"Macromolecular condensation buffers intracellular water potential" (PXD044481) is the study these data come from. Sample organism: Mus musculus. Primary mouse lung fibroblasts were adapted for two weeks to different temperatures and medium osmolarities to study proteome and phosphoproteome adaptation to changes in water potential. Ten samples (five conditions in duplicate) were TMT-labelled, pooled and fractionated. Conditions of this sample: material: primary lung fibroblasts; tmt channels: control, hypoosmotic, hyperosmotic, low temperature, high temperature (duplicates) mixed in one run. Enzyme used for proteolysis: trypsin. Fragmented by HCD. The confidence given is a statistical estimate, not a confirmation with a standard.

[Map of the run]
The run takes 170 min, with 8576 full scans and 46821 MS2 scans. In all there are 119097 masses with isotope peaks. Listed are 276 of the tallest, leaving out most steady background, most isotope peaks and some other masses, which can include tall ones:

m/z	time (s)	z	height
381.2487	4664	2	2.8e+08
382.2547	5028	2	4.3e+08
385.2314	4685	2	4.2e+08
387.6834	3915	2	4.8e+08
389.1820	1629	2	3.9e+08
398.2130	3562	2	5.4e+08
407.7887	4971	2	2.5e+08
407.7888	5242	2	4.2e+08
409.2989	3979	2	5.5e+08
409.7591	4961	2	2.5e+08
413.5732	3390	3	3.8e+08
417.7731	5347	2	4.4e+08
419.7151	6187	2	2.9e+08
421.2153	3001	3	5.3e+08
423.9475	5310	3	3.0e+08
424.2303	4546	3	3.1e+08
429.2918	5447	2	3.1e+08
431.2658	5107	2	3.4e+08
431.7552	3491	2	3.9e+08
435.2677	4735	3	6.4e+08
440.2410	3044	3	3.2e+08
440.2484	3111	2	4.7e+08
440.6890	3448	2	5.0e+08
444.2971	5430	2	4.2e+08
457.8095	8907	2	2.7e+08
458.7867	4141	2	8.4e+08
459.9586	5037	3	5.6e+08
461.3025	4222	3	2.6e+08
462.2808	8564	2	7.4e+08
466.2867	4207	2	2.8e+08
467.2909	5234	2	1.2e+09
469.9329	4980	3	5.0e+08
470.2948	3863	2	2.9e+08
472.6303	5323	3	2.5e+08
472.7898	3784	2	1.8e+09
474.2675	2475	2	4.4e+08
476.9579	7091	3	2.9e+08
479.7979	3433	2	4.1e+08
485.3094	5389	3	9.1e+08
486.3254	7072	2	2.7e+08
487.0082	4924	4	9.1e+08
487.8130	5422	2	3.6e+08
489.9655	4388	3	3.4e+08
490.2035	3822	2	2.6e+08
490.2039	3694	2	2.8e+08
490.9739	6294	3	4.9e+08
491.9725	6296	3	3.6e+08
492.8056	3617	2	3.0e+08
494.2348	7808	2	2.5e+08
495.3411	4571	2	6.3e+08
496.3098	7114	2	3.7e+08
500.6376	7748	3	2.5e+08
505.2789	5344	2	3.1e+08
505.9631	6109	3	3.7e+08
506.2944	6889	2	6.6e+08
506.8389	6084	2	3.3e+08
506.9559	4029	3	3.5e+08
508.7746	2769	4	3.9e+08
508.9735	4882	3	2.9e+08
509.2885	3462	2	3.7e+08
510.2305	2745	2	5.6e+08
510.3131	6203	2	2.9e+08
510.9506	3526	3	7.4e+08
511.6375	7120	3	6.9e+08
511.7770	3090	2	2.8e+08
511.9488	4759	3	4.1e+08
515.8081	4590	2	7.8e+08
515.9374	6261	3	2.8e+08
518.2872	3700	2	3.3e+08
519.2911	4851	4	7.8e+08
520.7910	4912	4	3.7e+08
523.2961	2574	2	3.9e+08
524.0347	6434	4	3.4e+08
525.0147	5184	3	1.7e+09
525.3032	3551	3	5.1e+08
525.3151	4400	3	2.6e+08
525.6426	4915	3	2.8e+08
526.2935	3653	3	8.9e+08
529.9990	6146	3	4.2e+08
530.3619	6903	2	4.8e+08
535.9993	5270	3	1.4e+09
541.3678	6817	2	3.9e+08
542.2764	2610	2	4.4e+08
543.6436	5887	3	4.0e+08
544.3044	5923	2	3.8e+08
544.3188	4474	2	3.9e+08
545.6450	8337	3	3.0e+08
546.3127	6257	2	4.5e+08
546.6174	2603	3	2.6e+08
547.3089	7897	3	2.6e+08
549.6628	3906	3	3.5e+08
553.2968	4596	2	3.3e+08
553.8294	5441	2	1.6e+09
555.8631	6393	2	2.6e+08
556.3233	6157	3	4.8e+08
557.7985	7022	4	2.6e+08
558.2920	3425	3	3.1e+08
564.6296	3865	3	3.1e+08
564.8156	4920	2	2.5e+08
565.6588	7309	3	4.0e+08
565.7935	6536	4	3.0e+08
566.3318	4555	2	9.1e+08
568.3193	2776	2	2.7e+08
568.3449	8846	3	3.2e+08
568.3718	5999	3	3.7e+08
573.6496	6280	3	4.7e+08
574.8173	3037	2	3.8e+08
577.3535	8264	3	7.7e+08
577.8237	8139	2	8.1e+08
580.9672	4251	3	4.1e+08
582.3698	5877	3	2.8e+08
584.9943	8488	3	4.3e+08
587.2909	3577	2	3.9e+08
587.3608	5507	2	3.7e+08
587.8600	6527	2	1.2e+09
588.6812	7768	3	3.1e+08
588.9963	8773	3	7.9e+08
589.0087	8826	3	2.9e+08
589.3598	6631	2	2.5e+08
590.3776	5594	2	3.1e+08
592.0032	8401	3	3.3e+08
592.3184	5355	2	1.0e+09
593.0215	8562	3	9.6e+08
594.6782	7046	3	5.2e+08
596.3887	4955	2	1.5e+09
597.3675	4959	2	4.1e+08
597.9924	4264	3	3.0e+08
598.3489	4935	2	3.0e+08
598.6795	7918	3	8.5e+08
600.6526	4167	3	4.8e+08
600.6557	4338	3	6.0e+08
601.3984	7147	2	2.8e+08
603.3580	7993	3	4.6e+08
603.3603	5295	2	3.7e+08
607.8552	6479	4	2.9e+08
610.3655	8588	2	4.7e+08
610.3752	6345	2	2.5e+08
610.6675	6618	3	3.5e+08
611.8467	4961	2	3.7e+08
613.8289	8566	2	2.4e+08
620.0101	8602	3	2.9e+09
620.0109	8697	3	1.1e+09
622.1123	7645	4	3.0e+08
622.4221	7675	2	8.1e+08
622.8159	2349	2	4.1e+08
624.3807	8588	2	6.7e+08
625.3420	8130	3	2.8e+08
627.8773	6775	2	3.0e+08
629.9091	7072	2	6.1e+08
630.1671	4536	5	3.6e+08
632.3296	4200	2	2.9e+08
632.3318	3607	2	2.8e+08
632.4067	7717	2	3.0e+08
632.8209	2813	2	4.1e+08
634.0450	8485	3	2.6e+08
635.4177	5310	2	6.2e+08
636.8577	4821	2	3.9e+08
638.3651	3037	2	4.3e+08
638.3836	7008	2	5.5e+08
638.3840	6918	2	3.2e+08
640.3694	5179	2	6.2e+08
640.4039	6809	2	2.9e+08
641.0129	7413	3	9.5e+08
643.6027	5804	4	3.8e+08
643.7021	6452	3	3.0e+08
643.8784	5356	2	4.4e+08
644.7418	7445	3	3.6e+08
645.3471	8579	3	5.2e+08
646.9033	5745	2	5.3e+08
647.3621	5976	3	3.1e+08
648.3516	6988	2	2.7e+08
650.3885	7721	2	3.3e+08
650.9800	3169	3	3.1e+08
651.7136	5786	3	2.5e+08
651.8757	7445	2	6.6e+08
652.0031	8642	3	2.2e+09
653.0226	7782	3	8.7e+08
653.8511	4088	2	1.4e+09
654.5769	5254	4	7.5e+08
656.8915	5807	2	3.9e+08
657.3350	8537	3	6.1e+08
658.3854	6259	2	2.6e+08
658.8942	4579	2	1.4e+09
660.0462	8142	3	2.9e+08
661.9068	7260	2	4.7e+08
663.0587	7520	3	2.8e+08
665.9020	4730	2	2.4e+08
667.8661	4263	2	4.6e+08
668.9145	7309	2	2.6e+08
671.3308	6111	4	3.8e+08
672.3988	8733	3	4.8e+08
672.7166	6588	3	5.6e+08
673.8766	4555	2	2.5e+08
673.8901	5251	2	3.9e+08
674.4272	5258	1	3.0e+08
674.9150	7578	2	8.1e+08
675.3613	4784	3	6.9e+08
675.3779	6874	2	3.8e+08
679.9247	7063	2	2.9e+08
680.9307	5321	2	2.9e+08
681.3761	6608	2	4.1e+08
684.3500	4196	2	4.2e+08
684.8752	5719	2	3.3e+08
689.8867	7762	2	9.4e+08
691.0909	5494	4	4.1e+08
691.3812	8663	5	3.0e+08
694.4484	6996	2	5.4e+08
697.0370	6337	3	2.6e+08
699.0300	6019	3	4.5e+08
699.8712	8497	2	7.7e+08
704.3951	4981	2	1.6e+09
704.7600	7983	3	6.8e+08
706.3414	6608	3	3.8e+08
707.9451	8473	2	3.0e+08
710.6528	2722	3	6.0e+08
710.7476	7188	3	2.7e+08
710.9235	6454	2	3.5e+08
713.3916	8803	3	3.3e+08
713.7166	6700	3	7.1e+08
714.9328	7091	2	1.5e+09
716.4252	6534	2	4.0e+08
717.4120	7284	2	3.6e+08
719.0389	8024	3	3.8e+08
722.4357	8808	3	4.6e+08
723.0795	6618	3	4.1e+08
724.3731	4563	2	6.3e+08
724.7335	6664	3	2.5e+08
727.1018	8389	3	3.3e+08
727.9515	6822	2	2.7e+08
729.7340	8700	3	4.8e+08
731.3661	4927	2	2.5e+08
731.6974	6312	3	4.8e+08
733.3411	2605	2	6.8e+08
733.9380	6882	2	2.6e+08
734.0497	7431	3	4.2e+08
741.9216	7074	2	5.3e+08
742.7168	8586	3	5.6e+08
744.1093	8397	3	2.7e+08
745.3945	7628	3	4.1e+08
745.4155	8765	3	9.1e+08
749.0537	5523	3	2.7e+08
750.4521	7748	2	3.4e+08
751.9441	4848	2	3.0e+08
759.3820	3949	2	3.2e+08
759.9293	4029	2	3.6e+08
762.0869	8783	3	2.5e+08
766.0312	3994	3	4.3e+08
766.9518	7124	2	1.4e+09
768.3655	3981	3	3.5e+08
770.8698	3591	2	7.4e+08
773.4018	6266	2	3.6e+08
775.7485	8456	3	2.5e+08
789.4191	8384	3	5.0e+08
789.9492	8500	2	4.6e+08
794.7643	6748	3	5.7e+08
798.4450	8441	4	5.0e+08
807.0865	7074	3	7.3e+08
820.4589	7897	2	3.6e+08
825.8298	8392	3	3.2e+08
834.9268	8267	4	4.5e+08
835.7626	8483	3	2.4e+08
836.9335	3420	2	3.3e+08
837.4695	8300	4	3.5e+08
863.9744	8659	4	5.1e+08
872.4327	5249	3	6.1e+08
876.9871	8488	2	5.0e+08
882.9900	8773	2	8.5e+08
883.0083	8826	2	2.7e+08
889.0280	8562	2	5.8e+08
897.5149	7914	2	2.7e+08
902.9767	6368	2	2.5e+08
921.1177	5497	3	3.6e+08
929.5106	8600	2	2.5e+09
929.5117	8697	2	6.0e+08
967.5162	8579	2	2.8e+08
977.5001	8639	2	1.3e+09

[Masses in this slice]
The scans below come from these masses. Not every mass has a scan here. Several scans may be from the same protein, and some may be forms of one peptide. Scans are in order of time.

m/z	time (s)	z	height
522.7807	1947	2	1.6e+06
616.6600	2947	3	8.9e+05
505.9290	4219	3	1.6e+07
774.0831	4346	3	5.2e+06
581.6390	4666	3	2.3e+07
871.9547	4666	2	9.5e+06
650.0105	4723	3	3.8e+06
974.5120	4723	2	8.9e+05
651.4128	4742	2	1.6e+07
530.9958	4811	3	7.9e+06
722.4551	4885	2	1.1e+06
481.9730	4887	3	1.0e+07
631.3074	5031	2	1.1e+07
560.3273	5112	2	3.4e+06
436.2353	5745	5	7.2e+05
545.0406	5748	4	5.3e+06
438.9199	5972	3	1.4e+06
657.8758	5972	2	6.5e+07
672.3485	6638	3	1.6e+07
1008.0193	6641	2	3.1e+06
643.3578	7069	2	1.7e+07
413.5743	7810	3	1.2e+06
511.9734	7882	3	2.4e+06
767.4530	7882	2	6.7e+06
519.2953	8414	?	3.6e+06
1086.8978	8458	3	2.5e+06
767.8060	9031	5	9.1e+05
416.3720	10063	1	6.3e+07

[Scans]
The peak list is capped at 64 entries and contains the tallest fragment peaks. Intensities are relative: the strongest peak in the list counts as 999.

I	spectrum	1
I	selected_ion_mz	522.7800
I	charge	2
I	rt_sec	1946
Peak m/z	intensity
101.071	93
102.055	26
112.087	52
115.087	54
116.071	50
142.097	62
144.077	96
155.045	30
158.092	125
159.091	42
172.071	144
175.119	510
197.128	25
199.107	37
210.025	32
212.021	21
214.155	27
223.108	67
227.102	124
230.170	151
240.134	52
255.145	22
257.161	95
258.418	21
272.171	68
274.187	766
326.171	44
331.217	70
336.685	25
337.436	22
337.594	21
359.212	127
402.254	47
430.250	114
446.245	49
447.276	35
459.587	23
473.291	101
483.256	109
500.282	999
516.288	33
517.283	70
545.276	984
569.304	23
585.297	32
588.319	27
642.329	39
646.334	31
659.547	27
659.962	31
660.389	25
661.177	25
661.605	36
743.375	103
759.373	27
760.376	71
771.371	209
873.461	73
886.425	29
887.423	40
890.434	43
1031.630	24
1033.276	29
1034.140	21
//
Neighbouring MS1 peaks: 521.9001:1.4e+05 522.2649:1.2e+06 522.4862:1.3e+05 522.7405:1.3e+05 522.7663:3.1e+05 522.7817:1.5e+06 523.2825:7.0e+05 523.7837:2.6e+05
Assignment: (tmt)-EADPEVR
Match probability: 98%
Alternative assignments: nothing close
Peak assignments: 102.055 imm. E, 112.087 imm. R-NH3, 158.092 y1-NH3, 175.119 y1, 199.107 internal-PE-CO, 227.102 internal-PE, 230.170 tag ion, 257.161 y2-NH3, 274.187 y2, 326.171 internal-PEV, 331.217 a1, 359.212 b1, 402.254 a2, 430.250 b2, 483.256 y4-NH3, 500.282 y4, 517.283 a3, 545.276 b3, 642.329 b4, 743.375 a5, 771.371 b5

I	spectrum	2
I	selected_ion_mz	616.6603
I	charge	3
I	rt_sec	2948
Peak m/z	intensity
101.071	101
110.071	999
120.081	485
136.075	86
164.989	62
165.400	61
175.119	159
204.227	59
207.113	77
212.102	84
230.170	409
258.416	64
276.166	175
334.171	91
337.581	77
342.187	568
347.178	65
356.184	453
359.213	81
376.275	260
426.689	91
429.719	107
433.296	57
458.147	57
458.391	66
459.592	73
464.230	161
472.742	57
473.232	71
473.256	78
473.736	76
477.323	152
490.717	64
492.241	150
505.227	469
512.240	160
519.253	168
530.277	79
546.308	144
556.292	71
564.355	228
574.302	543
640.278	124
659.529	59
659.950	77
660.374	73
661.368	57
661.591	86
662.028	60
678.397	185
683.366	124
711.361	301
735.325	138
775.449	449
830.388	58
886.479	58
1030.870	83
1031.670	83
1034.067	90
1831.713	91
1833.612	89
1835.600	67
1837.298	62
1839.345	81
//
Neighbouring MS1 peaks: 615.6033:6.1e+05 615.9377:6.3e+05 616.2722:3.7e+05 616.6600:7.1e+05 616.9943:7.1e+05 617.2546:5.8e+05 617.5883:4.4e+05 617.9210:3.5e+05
Assignment: (tmt)-ENTHFSQPNSTK(tmt)
Match probability: 99%
Alternative assignments: nothing close
Peak assignments: 101.071 imm. Q, 110.071 imm. H, 120.081 imm. F, 212.102 internal-PN, 230.170 tag ion, 347.178 b4-H2O^2+, 356.184 b4^2+, 359.213 b1, 376.275 y1, 429.719 b5^2+, 464.230 b6-H2O^2+, 473.232 b6^2+, 473.256 b2, 473.736 b6^2+ iso1, 477.323 y2, 546.308 a3, 556.292 b3-H2O, 564.355 y3, 574.302 b3, 661.368 y4-NH3, 678.397 y4, 683.366 a4, 711.361 b4, 775.449 y5, 886.479 y6-NH3

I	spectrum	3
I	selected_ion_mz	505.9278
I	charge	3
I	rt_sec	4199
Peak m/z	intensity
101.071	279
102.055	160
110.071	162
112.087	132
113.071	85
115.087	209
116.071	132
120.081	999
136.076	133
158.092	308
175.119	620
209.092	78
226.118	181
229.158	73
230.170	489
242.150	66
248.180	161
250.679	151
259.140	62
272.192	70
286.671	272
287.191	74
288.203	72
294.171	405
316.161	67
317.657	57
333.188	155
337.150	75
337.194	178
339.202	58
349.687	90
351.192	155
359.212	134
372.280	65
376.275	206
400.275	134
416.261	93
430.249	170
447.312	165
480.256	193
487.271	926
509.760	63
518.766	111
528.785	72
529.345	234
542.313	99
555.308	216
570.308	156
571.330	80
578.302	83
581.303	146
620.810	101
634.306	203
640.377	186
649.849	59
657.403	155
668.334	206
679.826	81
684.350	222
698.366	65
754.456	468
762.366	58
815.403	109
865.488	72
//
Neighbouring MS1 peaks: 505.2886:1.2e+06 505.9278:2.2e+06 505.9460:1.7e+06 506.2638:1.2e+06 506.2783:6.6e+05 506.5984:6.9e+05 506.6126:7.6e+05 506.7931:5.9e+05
Assignment: (tmt)-ARDEFSTFGTR
Match probability: 99%
Alternative assignments: nothing close
Peak assignments: 102.055 imm. E, 112.087 imm. R-NH3, 120.081 imm. F, 158.092 y1-NH3, 175.119 y1, 229.158 b2^2+, 230.170 tag ion, 259.140 y2-NH3, 286.671 b3^2+, 316.161 y3-NH3, 333.188 y3, 351.192 b4^2+, 480.256 y4, 509.760 b7-H2O^2+, 518.766 b7^2+, 555.308 b3-NH3, 581.303 y5, 620.810 b9^2+, 668.334 y6, 684.350 b4-NH3, 815.403 y7
Likely also present: (tmt)-EAGM(ox)QPQLQIR, 3+, precursor 505.94. Ions: 288.203 y2, 416.261 y3, 430.249 b2, 487.271 b3, 529.345 y4, 634.306 b4, 657.403 y5, 754.456 y6, 762.366 b5

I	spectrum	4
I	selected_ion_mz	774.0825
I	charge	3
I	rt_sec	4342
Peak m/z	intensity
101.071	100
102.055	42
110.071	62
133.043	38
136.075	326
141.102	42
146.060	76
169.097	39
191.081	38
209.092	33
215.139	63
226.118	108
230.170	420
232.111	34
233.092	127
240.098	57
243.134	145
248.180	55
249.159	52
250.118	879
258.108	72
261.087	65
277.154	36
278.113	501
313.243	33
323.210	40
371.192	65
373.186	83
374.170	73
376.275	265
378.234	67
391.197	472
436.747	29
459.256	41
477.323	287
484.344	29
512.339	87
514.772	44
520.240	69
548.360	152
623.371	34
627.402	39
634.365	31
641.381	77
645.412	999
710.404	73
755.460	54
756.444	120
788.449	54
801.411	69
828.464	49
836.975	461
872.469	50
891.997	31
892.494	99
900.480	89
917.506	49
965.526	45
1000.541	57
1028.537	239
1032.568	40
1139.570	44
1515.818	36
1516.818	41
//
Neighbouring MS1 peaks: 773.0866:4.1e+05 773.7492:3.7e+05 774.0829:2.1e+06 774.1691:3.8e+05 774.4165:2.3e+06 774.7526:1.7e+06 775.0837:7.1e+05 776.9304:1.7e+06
Assignment: NYLEQPGK(tmt)EC(cam)VQPATK(tmt)
Match probability: 99%
Alternative assignments: nothing close
Peak assignments: 101.071 imm. Q, 102.055 imm. E, 133.043 imm. C(cam), 136.075 imm. Y, 141.102 internal-PA-CO, 169.097 internal-PA, 215.139 internal-LE-CO, 226.118 internal-QP, 230.170 tag ion, 240.098 internal-EQ-H2O, 243.134 internal-LE, 249.159 internal-YL-CO, 250.118 a2, 258.108 internal-EQ, 261.087 b2-NH3, 277.154 internal-YL, 278.113 b2, 323.210 y4^2+, 371.192 internal-LEQ, 373.186 b3-H2O, 374.170 b3-NH3, 376.275 y1, 378.234 y5-H2O^2+, 391.197 b3, 477.323 y2, 512.339 internal-PGK(tmt), 520.240 b4, 548.360 y3, 627.402 y4-H2O, 641.381 internal-PGK(tmt)E, 645.412 y4, 755.460 y5-H2O, 756.444 y5-NH3, 788.449 y10^2+, 801.411 internal-PGK(tmt)EC(cam), 828.464 y11-NH3^2+, 836.975 y11^2+, 891.997 y12-H2O^2+, 892.494 y12-NH3^2+, 900.480 internal-PGK(tmt)EC(cam)V, 965.526 y13^2+, 1032.568 y7

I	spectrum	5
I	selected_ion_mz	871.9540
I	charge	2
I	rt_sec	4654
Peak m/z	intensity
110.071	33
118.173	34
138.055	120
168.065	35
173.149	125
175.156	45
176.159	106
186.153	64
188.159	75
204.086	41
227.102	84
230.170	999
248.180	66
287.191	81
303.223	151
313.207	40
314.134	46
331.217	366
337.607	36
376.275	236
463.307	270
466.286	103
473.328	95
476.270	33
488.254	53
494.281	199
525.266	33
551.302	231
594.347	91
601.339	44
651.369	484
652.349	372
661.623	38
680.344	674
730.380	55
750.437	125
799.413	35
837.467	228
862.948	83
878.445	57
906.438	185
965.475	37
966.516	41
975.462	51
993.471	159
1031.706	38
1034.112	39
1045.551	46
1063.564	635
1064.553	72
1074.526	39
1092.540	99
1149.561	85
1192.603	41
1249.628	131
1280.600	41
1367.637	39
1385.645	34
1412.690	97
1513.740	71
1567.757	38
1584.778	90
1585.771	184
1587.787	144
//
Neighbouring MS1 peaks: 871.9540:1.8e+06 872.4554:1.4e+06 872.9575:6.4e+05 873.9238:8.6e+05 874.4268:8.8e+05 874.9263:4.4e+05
Assignment: (tmt)-TYGEPESVGMSK(tmt)
Match probability: 99%
Alternative assignments: nothing close
Peak assignments: 227.102 internal-EP, 230.170 tag ion, 303.223 a1, 314.134 internal-PES, 331.217 b1, 376.275 y1, 463.307 y2, 466.286 a2, 476.270 b2-H2O, 494.281 b2, 551.302 b3, 594.347 y3, 651.369 y4, 652.349 a4, 680.344 b4, 750.437 y5, 837.467 y6, 862.948 p-H2O^2+, 878.445 a6, 906.438 b6, 965.475 a7, 966.516 y7, 975.462 b7-H2O, 993.471 b7, 1045.551 y8-H2O, 1063.564 y8, 1074.526 b8-H2O, 1092.540 b8, 1149.561 b9, 1192.603 y9, 1249.628 y10, 1280.600 b10, 1367.637 b11, 1412.690 y11

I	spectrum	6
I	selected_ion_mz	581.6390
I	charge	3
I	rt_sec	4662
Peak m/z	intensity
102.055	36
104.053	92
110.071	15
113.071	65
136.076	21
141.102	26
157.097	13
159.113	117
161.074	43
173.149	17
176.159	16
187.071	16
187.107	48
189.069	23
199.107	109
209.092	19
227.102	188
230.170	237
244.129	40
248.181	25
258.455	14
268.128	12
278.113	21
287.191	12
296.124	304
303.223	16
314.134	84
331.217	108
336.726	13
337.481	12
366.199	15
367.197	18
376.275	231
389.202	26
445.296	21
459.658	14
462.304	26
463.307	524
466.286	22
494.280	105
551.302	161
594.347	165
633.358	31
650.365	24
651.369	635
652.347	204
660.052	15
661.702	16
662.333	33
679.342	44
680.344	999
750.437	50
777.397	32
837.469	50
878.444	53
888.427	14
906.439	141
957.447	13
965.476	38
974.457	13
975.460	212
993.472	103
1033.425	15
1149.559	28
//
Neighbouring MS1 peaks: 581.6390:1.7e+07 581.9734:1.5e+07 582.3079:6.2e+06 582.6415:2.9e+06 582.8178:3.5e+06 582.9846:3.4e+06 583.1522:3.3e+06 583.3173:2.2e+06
The same neutral mass as scan 5, at another charge and at about the same time. The peaks in common include that scan's b7, b9, y1, y2, y3, y4, y5 and y6.
Assignment: (tmt)-TYGEPESVGMSK(tmt)
Match probability: 99%
Alternative assignments: nothing close
Peak assignments: 102.055 imm. E, 104.053 imm. M, 136.076 imm. Y, 157.097 internal-VG, 159.113 internal-SV-CO, 161.074 internal-GM-CO, 187.071 internal-GE, 187.107 internal-SV, 189.069 internal-GM, 199.107 internal-EP-CO, 209.092 internal-EP-H2O, 227.102 internal-EP, 230.170 tag ion, 244.129 internal-SVG, 296.124 internal-PES-H2O, 303.223 a1, 314.134 internal-PES, 331.217 b1, 376.275 y1, 445.296 y2-H2O, 463.307 y2, 466.286 a2, 494.280 b2, 551.302 b3, 594.347 y3, 633.358 y4-H2O, 651.369 y4, 652.347 a4, 662.333 b4-H2O, 680.344 b4, 750.437 y5, 777.397 b5, 837.469 y6, 878.444 a6, 888.427 b6-H2O, 906.439 b6, 965.476 a7, 975.460 b7-H2O, 993.472 b7, 1149.559 b9

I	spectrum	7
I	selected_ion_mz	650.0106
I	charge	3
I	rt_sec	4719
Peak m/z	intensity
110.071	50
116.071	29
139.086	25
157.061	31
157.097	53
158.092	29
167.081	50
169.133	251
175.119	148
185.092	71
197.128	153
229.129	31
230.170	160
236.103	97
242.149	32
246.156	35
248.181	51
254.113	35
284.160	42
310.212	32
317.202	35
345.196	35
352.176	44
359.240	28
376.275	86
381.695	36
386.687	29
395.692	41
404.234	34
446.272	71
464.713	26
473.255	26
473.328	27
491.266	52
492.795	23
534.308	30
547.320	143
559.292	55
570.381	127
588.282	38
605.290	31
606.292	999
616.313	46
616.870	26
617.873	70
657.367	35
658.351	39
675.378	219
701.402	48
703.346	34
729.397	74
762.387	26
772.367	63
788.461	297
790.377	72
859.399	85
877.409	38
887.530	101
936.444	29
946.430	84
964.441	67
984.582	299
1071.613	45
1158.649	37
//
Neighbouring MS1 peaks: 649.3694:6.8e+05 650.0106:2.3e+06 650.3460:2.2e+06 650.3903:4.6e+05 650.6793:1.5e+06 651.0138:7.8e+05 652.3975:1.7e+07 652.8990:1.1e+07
Assignment: (tmt)-SSSDPSSSPVLQTSLAR
Match probability: 99%
Alternative assignments: nothing close
Peak assignments: 157.097 internal-PS-CO, 158.092 y1-NH3, 167.081 internal-PS-H2O, 169.133 internal-PV-CO, 175.119 y1, 185.092 internal-PS, 197.128 internal-PV, 229.129 y2-NH3, 230.170 tag ion, 242.149 internal-LQ, 246.156 y2, 284.160 internal-SPV, 310.212 internal-PVL, 317.202 b1, 359.240 y3, 404.234 b2, 446.272 y4, 473.255 b3-H2O, 491.266 b3, 492.795 y9^2+, 547.320 y5, 588.282 b4-H2O, 606.292 b4, 657.367 y6-H2O, 658.351 y6-NH3, 675.378 y6, 703.346 b5, 762.387 a6, 772.367 b6-H2O, 788.461 y7, 790.377 b6, 859.399 b7-H2O, 877.409 b7, 887.530 y8, 936.444 a8, 946.430 b8-H2O, 964.441 b8, 984.582 y9, 1071.613 y10, 1158.649 y11

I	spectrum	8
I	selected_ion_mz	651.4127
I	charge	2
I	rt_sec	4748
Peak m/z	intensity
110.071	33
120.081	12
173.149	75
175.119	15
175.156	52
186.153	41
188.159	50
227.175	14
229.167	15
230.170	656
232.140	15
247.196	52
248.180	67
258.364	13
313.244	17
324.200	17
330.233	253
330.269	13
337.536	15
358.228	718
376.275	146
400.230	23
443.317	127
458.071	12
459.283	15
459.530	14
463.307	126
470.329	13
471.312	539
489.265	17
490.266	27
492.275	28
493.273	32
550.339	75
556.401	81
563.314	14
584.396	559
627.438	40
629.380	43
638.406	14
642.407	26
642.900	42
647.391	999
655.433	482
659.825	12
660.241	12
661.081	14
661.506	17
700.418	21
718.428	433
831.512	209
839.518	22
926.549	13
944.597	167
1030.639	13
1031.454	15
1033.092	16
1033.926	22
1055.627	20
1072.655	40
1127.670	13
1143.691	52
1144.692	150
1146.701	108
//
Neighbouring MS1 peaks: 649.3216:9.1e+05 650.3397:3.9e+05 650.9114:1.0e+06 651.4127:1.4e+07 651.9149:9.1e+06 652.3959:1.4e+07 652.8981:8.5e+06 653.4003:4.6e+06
Assignment: (tmt)-QLLAPSSK(tmt)
Match probability: 99%
Alternative assignments: nothing close
Peak assignments: 227.175 internal-LL, 230.170 tag ion, 324.200 y4^2+, 330.233 a1, 358.228 b1, 376.275 y1, 443.317 a2, 463.307 y2, 471.312 b2, 550.339 y3, 556.401 a3, 584.396 b3, 627.438 a4, 629.380 y4-H2O, 638.406 b4-NH3, 642.407 p-H2O^2+, 642.900 p-NH3^2+, 647.391 y4, 655.433 b4, 700.418 y5-H2O, 718.428 y5, 831.512 y6, 839.518 b6, 926.549 b7, 944.597 y7

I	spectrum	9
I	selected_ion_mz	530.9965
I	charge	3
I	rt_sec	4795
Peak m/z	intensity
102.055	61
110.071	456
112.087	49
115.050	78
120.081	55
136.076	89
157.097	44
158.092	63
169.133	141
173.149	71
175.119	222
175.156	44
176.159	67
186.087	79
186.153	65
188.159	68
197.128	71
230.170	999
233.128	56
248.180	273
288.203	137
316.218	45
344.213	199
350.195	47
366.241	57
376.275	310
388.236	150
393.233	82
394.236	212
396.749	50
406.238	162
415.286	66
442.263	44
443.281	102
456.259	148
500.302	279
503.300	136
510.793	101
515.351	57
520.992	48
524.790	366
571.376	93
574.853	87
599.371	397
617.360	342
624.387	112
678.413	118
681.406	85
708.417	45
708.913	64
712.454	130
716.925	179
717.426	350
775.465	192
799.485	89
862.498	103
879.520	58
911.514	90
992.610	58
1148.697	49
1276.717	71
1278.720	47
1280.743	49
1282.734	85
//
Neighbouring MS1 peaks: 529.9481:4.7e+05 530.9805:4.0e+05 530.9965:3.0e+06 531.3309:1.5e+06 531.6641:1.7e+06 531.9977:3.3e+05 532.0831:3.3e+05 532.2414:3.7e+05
Assignment: (tmt)-NVGVISPYRK(tmt)
Match probability: 99%
Alternative assignments: nothing close
Peak assignments: 112.087 imm. R-NH3, 136.076 imm. Y, 230.170 tag ion, 316.218 a1, 344.213 b1, 376.275 y1, 388.236 y4-NH3^2+, 396.749 y4^2+, 415.286 a2, 443.281 b2, 500.302 b3, 515.351 y2-NH3, 571.376 a4, 574.853 y8^2+, 599.371 b4, 624.387 y9^2+, 678.413 y3-NH3, 712.454 b5, 775.465 y4-NH3, 799.485 b6, 862.498 y5-NH3, 879.520 y5, 992.610 y6, 1148.697 y8

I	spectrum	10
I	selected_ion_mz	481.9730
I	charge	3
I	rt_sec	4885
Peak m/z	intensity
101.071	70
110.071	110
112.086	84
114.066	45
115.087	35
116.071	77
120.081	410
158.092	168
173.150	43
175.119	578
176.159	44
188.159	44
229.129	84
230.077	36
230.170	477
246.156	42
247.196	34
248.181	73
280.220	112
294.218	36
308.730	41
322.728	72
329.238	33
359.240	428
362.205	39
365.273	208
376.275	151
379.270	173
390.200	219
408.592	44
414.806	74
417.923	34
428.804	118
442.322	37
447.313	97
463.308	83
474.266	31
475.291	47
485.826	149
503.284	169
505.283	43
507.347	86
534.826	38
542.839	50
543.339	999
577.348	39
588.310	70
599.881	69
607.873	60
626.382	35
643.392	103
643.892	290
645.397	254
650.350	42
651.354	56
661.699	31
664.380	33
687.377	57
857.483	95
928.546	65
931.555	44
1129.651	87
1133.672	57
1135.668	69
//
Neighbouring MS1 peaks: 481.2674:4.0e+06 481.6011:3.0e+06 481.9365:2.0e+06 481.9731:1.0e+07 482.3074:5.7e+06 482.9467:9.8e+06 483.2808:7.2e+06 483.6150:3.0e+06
Assignment: (tmt)-K(tmt)GLVNDLAR
Match probability: 99%
Alternative assignments: nothing close
Peak assignments: 112.086 imm. R-NH3, 158.092 y1-NH3, 175.119 y1, 229.129 y2-NH3, 230.077 internal-ND, 230.170 tag ion, 246.156 y2, 294.218 b1^2+, 322.728 b2^2+, 359.240 y3, 379.270 b3^2+, 428.804 b4^2+, 474.266 y4, 485.826 b5^2+, 534.826 b6-NH3^2+, 543.339 b6^2+, 588.310 y5, 599.881 b7^2+, 687.377 y6, 857.483 y8

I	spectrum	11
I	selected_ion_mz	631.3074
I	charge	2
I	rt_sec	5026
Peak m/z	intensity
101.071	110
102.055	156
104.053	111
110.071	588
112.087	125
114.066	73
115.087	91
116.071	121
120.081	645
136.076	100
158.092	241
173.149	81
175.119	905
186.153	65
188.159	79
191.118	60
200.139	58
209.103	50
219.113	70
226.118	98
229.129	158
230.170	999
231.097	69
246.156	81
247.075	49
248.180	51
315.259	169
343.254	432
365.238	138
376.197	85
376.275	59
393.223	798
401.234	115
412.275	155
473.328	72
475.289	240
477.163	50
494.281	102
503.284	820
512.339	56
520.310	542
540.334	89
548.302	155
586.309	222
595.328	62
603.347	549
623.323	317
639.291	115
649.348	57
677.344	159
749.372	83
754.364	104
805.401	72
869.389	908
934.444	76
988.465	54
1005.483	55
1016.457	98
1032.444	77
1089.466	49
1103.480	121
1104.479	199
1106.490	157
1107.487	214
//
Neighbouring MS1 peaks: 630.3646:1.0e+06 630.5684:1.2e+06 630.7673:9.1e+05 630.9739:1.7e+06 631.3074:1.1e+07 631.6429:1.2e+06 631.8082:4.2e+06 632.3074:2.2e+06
Assignment: (tmt)-YTEMDFAR
Match probability: 99%
Alternative assignments: nothing close
Peak assignments: 102.055 imm. E, 104.053 imm. M, 112.087 imm. R-NH3, 120.081 imm. F, 136.076 imm. Y, 158.092 y1-NH3, 175.119 y1, 229.129 y2-NH3, 230.170 tag ion, 246.156 y2, 365.238 a1, 376.197 y3-NH3, 393.223 y3, 477.163 internal-TEMD, 494.281 b2, 595.328 a3, 623.323 b3, 639.291 y5, 754.364 b4, 869.389 b5, 988.465 a6, 1016.457 b6

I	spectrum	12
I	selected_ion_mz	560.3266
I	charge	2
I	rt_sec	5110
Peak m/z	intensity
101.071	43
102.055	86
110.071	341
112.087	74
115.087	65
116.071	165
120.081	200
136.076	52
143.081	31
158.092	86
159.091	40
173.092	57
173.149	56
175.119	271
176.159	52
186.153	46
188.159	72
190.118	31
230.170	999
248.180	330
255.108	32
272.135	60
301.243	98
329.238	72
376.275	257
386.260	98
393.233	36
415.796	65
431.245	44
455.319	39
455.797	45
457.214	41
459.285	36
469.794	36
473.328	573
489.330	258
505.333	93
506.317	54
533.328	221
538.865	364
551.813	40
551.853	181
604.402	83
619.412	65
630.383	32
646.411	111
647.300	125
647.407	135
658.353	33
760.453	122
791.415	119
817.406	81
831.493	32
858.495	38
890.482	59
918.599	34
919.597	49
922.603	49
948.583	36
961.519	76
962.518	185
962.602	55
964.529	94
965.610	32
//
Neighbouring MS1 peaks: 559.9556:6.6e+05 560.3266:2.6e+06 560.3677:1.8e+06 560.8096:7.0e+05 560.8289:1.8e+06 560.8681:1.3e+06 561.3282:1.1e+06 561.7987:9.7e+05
Assignment: (tmt)-VGFLNANR
Match probability: 99%
Alternative assignments: nothing close
Peak assignments: 112.087 imm. R-NH3, 120.081 imm. F, 158.092 y1-NH3, 175.119 y1, 230.170 tag ion, 272.135 y2-NH3, 301.243 a1, 329.238 b1, 386.260 b2, 457.214 y4-NH3, 505.333 a3, 533.328 b3, 551.813 p-NH3^2+, 646.411 b4, 760.453 b5, 791.415 y7, 831.493 b6

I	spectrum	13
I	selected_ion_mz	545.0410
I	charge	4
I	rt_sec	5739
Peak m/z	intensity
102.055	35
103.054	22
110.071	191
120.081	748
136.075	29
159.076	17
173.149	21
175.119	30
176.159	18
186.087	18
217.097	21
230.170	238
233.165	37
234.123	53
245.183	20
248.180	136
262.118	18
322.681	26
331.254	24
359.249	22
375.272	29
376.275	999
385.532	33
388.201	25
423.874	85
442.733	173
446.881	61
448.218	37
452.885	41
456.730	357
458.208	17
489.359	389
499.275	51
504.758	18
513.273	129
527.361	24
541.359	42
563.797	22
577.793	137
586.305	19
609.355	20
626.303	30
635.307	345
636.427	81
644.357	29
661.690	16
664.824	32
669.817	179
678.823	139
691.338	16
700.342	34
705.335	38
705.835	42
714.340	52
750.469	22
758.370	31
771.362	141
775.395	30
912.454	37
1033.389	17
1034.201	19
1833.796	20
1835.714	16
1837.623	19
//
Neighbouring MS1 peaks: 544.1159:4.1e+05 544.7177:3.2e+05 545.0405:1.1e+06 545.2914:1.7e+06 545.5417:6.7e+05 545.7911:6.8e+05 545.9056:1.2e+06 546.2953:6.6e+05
Assignment: (tmt)-REEMHLEDSANFIK(tmt)
Match probability: 99%
Alternative assignments: nothing close
Peak assignments: 102.055 imm. E, 110.071 imm. H, 120.081 imm. F, 159.076 internal-SA, 186.087 internal-AN, 230.170 tag ion, 234.123 internal-NF-CO, 245.183 y2^2+, 262.118 internal-NF, 322.681 b3^2+, 359.249 y1-NH3, 376.275 y1, 385.532 b7^3+, 388.201 b4^2+, 423.874 b8^3+, 448.218 b5-NH3^2+, 452.885 b9^3+, 456.730 b5^2+, 489.359 y2, 504.758 b6-NH3^2+, 513.273 b6^2+, 577.793 b7^2+, 626.303 b8-H2O^2+, 635.307 b8^2+, 636.427 y3, 644.357 b3, 669.817 b9-H2O^2+, 678.823 b9^2+, 705.335 b10-H2O^2+, 705.835 b10-H2O^2+ iso1, 714.340 b10^2+, 750.469 y4, 758.370 b4-NH3, 771.362 b11^2+, 775.395 b4, 912.454 b5

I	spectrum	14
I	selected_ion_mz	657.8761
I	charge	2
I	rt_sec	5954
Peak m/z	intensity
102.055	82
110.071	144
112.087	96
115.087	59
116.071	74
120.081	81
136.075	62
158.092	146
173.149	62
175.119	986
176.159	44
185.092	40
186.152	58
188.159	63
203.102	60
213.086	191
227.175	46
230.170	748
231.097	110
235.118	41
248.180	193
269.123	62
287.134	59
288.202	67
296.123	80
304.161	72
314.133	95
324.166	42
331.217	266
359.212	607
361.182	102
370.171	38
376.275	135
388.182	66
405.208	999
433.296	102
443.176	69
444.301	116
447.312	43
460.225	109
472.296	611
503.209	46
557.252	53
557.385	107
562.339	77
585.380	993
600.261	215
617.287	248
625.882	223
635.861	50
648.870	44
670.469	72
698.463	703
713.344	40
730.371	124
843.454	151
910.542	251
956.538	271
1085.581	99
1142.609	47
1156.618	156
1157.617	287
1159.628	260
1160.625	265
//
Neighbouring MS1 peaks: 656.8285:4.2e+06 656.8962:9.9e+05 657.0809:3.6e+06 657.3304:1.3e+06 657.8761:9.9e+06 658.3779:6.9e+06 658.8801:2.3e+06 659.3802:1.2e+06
Assignment: (tmt)-ELLLPDTER
Match probability: 99%
Alternative assignments: nothing close
Peak assignments: 102.055 imm. E, 112.087 imm. R-NH3, 158.092 y1-NH3, 175.119 y1, 185.092 internal-PD-CO, 203.102 internal-TE-CO, 213.086 internal-PD, 227.175 internal-LL, 230.170 tag ion, 231.097 internal-TE, 287.134 y2-NH3, 296.123 internal-PDT-H2O, 304.161 y2, 314.133 internal-PDT, 331.217 a1, 359.212 b1, 388.182 y3-NH3, 405.208 y3, 443.176 internal-PDTE, 444.301 a2, 472.296 b2, 503.209 y4-NH3, 557.385 a3, 585.380 b3, 600.261 y5-NH3, 617.287 y5, 648.870 p-H2O^2+, 670.469 a4, 698.463 b4, 713.344 y6-NH3, 730.371 y6, 843.454 y7, 910.542 b6, 956.538 y8

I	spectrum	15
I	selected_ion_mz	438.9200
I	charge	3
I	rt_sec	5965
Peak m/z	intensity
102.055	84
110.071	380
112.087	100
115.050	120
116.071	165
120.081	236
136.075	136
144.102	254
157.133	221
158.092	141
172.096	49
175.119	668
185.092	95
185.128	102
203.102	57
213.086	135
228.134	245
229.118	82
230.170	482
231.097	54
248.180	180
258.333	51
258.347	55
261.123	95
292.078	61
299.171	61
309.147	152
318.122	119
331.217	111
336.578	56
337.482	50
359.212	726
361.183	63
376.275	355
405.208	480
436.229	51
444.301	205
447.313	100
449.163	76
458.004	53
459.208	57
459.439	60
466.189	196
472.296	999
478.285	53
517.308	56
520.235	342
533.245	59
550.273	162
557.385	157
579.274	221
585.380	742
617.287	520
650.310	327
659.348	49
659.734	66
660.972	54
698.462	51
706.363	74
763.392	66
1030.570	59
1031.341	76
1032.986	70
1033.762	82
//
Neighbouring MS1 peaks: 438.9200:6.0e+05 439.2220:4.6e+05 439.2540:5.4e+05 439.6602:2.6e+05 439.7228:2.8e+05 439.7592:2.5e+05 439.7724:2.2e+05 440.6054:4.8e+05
Same neutral mass as scan 14, at another charge and at about the same time. Shared peaks include scan 14's b1, b2, b3, b4, y1, y3 and y5.
Assignment: (tmt)-ELLLPDTER
Match probability: 99%
Alternative assignments: nothing close
Peak assignments: 102.055 imm. E, 112.087 imm. R-NH3, 158.092 y1-NH3, 175.119 y1, 185.092 internal-PD-CO, 203.102 internal-TE-CO, 213.086 internal-PD, 230.170 tag ion, 231.097 internal-TE, 309.147 y5^2+, 331.217 a1, 359.212 b1, 405.208 y3, 444.301 a2, 472.296 b2, 520.235 y4, 557.385 a3, 585.380 b3, 617.287 y5, 698.462 b4

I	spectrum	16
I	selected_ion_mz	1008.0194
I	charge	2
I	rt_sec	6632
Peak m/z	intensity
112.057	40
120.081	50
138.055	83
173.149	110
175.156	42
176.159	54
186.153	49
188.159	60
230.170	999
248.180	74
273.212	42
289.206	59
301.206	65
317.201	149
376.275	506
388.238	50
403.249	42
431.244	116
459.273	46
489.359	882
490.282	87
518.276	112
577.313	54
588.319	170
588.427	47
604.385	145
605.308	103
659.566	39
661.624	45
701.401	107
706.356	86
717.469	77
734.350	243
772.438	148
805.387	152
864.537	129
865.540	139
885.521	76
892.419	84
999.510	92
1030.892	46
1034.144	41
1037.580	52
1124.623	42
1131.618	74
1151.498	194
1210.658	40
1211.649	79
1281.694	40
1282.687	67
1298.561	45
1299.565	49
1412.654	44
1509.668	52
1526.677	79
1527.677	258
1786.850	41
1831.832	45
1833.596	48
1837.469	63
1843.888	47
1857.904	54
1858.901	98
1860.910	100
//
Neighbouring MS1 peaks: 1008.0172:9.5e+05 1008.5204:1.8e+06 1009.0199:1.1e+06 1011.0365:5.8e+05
Assignment: (tmt)-SNSSEASSGDFLDLK(tmt)
Match probability: 99%
Alternative assignments: nothing close
Peak assignments: 120.081 imm. F, 230.170 tag ion, 289.206 a1, 317.201 b1, 376.275 y1, 403.249 a2, 431.244 b2, 489.359 y2, 490.282 a3, 518.276 b3, 577.313 a4, 604.385 y3, 605.308 b4, 706.356 a5, 717.469 y4, 734.350 b5, 805.387 b6, 864.537 y5, 865.540 y5 iso1, 892.419 b7, 999.510 p-NH3^2+, 1151.498 b10, 1210.658 y9, 1281.694 y10, 1298.561 b11, 1299.565 b11 iso1, 1526.677 b13
Likely also present: (tmt)-ASAELALGENNEVLK(tmt), 2+, precursor 1008.57. Ions: 388.238 b2, 459.273 b3, 588.319 b4, 588.427 y3, 701.401 b5, 772.438 b6, 885.521 b7, 1131.618 y8

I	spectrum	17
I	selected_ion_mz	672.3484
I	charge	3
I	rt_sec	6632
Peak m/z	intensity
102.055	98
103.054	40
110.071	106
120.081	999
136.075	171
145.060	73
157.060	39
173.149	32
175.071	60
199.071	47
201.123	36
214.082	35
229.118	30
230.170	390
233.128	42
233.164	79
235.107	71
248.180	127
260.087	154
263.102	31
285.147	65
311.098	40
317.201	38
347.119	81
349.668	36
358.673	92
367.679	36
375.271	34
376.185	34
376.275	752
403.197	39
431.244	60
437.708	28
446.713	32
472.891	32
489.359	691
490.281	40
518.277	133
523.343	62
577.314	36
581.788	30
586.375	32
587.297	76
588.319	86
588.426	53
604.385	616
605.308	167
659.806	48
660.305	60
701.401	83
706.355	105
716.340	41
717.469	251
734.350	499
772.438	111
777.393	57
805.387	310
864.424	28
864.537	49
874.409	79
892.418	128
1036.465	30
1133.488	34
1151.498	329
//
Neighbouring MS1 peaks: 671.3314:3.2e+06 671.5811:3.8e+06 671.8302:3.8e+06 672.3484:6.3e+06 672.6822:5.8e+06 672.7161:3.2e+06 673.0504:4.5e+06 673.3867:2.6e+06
The same neutral mass as scan 16, in a different charge state and at about the same time. Shared peaks include that scan's b6, b7, b10, y1, y2, y3, y4 and y5.
Assignment: (tmt)-SNSSEASSGDFLDLK(tmt)
Match probability: 99%
Alternative assignments: nothing close
Peak assignments: 102.055 imm. E, 120.081 imm. F, 145.060 internal-SG, 157.060 internal-SS-H2O, 175.071 internal-SS, 201.123 internal-LD-CO, 229.118 internal-LD, 230.170 tag ion, 235.107 internal-DF-CO, 260.087 internal-SGD, 263.102 internal-DF, 317.201 b1, 347.119 internal-SSGD, 376.185 internal-DFL, 376.275 y1, 431.244 b2, 489.359 y2, 490.281 y6^2+, 518.277 b3, 577.314 a4, 586.375 y3-H2O, 587.297 b4-H2O, 604.385 y3, 605.308 b4, 706.355 a5, 716.340 b5-H2O, 717.469 y4, 734.350 b5, 777.393 a6, 805.387 b6, 864.424 a7, 864.537 y5, 874.409 b7-H2O, 892.418 b7, 1036.465 b9, 1133.488 b10-H2O, 1151.498 b10

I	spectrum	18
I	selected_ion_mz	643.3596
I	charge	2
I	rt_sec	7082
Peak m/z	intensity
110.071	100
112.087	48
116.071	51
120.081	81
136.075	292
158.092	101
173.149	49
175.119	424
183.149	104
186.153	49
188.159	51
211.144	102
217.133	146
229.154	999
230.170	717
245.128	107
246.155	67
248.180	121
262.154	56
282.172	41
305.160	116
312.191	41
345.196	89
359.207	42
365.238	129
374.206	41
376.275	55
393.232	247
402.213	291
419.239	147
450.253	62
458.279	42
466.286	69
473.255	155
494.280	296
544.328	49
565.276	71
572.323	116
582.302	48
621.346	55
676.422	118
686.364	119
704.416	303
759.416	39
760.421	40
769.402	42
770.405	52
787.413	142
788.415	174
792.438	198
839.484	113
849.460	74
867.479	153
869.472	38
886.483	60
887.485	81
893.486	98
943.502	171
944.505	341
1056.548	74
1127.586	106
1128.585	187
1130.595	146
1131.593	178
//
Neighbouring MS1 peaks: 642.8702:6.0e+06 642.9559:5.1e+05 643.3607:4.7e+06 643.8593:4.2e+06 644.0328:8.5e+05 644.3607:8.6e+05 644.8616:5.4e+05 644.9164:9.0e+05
Assignment: (tmt)-YTPLYPFR
Match probability: 99%
Alternative assignments: nothing close
Peak assignments: 112.087 imm. R-NH3, 120.081 imm. F, 136.075 imm. Y, 158.092 y1-NH3, 175.119 y1, 230.170 tag ion, 305.160 y2-NH3, 312.191 internal-TPL, 365.238 a1, 374.206 internal-PLY, 393.232 b1, 402.213 y3-NH3, 419.239 y3, 466.286 a2, 494.280 b2, 565.276 y4-NH3, 582.302 y4, 676.422 a4, 704.416 b4, 792.438 y6, 839.484 a5, 867.479 b5, 893.486 y7

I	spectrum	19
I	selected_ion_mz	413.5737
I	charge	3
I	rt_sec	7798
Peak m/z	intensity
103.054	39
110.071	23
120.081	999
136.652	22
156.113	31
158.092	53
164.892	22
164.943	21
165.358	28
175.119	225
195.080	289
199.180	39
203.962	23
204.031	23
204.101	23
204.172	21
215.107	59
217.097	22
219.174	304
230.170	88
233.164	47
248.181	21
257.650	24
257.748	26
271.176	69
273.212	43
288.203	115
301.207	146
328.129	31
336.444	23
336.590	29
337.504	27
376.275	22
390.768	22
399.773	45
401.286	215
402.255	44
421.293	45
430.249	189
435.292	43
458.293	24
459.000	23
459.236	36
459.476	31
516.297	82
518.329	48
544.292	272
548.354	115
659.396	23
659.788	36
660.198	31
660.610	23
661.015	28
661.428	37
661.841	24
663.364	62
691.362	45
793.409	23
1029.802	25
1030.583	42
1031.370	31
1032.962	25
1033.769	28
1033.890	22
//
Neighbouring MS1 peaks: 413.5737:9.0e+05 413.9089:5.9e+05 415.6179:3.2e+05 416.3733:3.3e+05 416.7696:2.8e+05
Assignment: (tmt)-AENFFILR
Match probability: 99%
Alternative assignments: nothing close
Peak assignments: 120.081 imm. F, 158.092 y1-NH3, 175.119 y1, 230.170 tag ion, 271.176 y2-NH3, 273.212 a1, 288.203 y2, 301.207 b1, 401.286 y3, 402.255 a2, 430.249 b2, 516.297 a3, 544.292 b3, 548.354 y4, 663.364 a4, 691.362 b4

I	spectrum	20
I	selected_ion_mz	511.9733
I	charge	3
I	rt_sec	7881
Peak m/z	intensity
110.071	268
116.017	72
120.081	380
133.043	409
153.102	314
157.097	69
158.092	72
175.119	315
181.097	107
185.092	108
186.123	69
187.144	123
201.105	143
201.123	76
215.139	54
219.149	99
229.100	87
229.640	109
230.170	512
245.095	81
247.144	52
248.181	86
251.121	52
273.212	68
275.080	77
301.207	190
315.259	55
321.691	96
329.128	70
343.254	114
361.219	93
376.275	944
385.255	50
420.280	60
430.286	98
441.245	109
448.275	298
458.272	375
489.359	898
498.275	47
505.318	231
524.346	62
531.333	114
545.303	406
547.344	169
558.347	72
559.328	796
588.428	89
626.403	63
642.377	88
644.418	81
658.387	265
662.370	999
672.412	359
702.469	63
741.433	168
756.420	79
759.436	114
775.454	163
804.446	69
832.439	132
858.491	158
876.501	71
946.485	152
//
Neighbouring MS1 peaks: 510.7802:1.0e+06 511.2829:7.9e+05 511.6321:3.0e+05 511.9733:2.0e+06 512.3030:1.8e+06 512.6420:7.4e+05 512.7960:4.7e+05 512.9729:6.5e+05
Assignment: (tmt)-LSELC(cam)NVLK(tmt)
Match probability: 99%
Alternative assignments: nothing close
Peak assignments: 133.043 imm. C(cam), 230.170 tag ion, 315.259 a1, 343.254 b1, 376.275 y1, 430.286 b2, 489.359 y2, 531.333 a3, 559.328 b3, 588.428 y3, 644.418 a4, 672.412 b4, 702.469 y4, 804.446 a5, 832.439 b5, 946.485 b6
Likely also present: (tmt)-AFVDLTLSPSVR, 3+, precursor 511.97. Ions: 175.119 y1, 361.219 y3, 448.275 b2, 458.272 y4, 545.303 y5, 547.344 b3, 658.387 y6, 662.370 b4, 759.436 y7, 775.454 b5, 876.501 b6

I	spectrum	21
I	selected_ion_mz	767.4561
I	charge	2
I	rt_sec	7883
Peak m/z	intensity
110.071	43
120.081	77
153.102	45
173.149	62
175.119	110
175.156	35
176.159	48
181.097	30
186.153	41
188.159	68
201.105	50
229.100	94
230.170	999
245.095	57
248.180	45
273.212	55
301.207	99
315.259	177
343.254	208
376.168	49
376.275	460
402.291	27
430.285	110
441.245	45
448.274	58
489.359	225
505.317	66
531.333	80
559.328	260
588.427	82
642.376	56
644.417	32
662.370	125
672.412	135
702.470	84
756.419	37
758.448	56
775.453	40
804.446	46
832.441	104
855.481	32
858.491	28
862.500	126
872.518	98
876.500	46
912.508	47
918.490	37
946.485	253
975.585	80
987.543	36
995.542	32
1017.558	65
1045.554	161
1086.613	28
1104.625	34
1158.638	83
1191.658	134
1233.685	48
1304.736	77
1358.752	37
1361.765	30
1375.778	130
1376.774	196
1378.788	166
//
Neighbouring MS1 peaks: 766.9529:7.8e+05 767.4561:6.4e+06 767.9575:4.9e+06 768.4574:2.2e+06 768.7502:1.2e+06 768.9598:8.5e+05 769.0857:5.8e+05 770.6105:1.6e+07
Same neutral mass as scan 20, at another charge and at about the same time. Shared peaks include that scan's b3, b4, b5, b6, y1, y2, y3 and y4.
Assignment: (tmt)-LSELC(cam)NVLK(tmt)
Match probability: 99%
Alternative assignments: nothing close
Peak assignments: 230.170 tag ion, 315.259 a1, 343.254 b1, 376.275 y1, 402.291 a2, 430.285 b2, 489.359 y2, 531.333 a3, 559.328 b3, 588.427 y3, 644.417 a4, 672.412 b4, 702.470 y4, 758.448 p-H2O^2+, 804.446 a5, 832.441 b5, 862.500 y5, 918.490 a6, 946.485 b6, 975.585 y6, 1017.558 a7, 1045.554 b7, 1086.613 y7-H2O, 1104.625 y7, 1158.638 b8, 1191.658 y8
Likely also present: (tmt)-AFVDLTLSPSVR, 2+, precursor 767.45. Ions: 175.119 y1, 448.274 b2, 662.370 b4, 775.453 b5, 872.518 y8, 876.500 b6, 987.543 y9, 1233.685 y11

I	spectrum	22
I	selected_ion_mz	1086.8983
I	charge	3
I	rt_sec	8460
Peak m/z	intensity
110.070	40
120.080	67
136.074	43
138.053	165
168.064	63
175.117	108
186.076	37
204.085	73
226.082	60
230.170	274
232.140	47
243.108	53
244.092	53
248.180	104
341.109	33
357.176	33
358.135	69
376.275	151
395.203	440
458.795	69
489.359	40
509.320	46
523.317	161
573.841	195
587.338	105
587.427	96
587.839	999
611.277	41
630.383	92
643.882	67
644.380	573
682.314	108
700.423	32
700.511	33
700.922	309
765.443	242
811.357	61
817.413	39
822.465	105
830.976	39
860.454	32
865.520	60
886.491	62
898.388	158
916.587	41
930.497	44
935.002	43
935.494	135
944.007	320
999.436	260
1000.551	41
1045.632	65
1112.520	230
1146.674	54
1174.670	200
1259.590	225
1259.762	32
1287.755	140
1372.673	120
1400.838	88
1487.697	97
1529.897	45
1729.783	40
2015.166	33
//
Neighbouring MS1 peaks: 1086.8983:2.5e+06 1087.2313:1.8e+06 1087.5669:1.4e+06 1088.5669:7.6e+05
Assignment: (tmt)-K(tmt)LSEEEILENQDLFLTSEATDYGR
Match probability: 99%
Alternative assignments: nothing close
Peak assignments: 120.080 imm. F, 136.074 imm. Y, 175.117 y1, 226.082 internal-EN-H2O, 230.170 tag ion, 232.140 y2, 243.108 internal-NQ, 244.092 internal-EN, 357.176 internal-LEN, 358.135 internal-NQD, 395.203 y3, 458.795 b4^2+, 523.317 b5^2+, 587.427 b1, 587.839 b6^2+, 611.277 y5, 644.380 b7^2+, 682.314 y6, 700.511 b2, 700.922 b8^2+, 765.443 b9^2+, 811.357 y7, 822.465 b10^2+, 886.491 b11^2+, 898.388 y8, 916.587 b4, 935.002 b12-H2O^2+, 935.494 b12-NH3^2+, 944.007 b12^2+, 999.436 y9, 1000.551 b13^2+, 1045.632 b5, 1112.520 y10, 1146.674 a6, 1174.670 b6, 1259.590 y11, 1259.762 a7, 1287.755 b7, 1372.673 y12, 1400.838 b8, 1487.697 y13

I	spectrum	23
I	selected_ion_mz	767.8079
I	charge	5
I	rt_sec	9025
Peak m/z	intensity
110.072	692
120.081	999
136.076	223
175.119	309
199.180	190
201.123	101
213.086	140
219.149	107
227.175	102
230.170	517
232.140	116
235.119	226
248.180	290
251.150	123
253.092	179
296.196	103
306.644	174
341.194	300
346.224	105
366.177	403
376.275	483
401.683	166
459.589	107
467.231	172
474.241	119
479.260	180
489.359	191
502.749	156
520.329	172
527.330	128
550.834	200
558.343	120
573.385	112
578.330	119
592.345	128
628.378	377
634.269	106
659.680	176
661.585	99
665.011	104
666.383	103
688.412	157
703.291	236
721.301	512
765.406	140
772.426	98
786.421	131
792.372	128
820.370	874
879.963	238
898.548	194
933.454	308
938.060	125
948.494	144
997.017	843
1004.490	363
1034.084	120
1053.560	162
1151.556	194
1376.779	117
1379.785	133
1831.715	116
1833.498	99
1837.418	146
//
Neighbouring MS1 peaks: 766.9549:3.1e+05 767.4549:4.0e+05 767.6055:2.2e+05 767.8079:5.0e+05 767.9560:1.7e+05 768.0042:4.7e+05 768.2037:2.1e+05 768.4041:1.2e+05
Assignment: (tmt)-EDC(cam)SVLAFVLDHLLPHTQNAEDK(tmt)DTPALAR via the M+1 peak
Match probability: 90%
Alternative assignments: nothing close
Peak assignments: 110.072 imm. H, 120.081 imm. F, 175.119 y1, 199.180 internal-LL-CO, 227.175 internal-LL, 230.170 tag ion, 235.119 internal-PH, 251.150 internal-HL, 253.092 internal-DH, 366.177 internal-LDH, 474.241 b2, 479.260 internal-LDHL, 527.330 y5, 550.834 y8^2+, 628.378 y6, 634.269 b3, 665.011 y16^3+, 703.291 b4-H2O, 721.301 b4, 765.406 y12^2+, 792.372 a5, 820.370 b5, 879.963 y14^2+, 933.454 b6, 948.494 y15^2+, 997.017 y16^2+, 1004.490 b7, 1053.560 y17^2+, 1151.556 b8

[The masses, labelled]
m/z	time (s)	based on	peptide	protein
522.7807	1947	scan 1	(tmt)-EADPEVR	Ipo4
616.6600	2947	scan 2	(tmt)-ENTHFSQPNSTK(tmt)	Fmr1
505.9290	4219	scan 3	(tmt)-ARDEFSTFGTR	Cherp
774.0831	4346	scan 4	NYLEQPGK(tmt)EC(cam)VQPATK(tmt)	Atp2a2
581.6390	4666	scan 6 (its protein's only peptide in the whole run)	(tmt)-TYGEPESVGMSK(tmt)	Emd (rests on one peptide)
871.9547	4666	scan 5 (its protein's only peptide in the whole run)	(tmt)-TYGEPESVGMSK(tmt)	Emd (rests on one peptide)
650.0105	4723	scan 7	(tmt)-SSSDPSSSPVLQTSLAR	Ipo4
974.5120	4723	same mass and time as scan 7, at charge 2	(tmt)-SSSDPSSSPVLQTSLAR	Ipo4
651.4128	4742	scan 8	(tmt)-QLLAPSSK(tmt)	Mov10
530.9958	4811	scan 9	(tmt)-NVGVISPYRK(tmt)	Mov10
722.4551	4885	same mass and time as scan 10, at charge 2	(tmt)-K(tmt)GLVNDLAR	Huwe1
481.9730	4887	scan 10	(tmt)-K(tmt)GLVNDLAR	Huwe1
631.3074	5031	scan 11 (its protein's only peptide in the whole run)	(tmt)-YTEMDFAR	Mrto4 (rests on one peptide)
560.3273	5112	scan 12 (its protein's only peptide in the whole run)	(tmt)-VGFLNANR	Pigw (rests on one peptide)
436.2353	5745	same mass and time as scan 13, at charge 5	(tmt)-REEMHLEDSANFIK(tmt)	Atp2a2
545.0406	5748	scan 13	(tmt)-REEMHLEDSANFIK(tmt)	Atp2a2
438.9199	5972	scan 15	(tmt)-ELLLPDTER	Ipo4
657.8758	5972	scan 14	(tmt)-ELLLPDTER	Ipo4
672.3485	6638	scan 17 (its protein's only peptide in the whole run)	(tmt)-SNSSEASSGDFLDLK(tmt)	Jpt1 (rests on one peptide)
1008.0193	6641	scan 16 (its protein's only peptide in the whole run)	(tmt)-SNSSEASSGDFLDLK(tmt)	Jpt1 (rests on one peptide)
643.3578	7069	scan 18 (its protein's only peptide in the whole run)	(tmt)-YTPLYPFR	Mrpl4 (rests on one peptide)
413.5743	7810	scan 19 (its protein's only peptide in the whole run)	(tmt)-AENFFILR	Arpc4 (rests on one peptide)
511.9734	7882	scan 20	(tmt)-LSELC(cam)NVLK(tmt)	Ipo4
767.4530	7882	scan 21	(tmt)-LSELC(cam)NVLK(tmt)	Ipo4
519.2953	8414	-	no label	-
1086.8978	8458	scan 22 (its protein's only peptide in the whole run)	(tmt)-K(tmt)LSEEEILENQDLFLTSEATDYGR	Rcn2 (rests on one peptide)
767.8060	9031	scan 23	(tmt)-EDC(cam)SVLAFVLDHLLPHTQNAEDK(tmt)DTPALAR via the M+1 peak	Huwe1
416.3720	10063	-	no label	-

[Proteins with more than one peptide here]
- Scans 1, 7, 14, 15, 20 and 21: 4 peptides of Importin-4 (Ipo4, Q8VI75). These scans cover residues 12-20, 736-752, 795-803 and 911-917 of its 1082 residues.
- Scans 4 and 13: 2 peptides of Sarcoplasmic/endoplasmic reticulum calcium ATPase 2 (Atp2a2, O55143). These scans cover residues 572-585 and 989-1004 of its 1044 residues.
- Scans 8 and 9: 2 peptides of Putative helicase MOV-10 (Mov10, P23249). These scans cover residues 810-817 and 827-836 of its 1004 residues.
- Scans 10 and 23: 2 peptides of E3 ubiquitin-protein ligase HUWE1 (Huwe1, Q7TMY8). These scans cover residues 2104-2133 and 2219-2227 of its 4377 residues.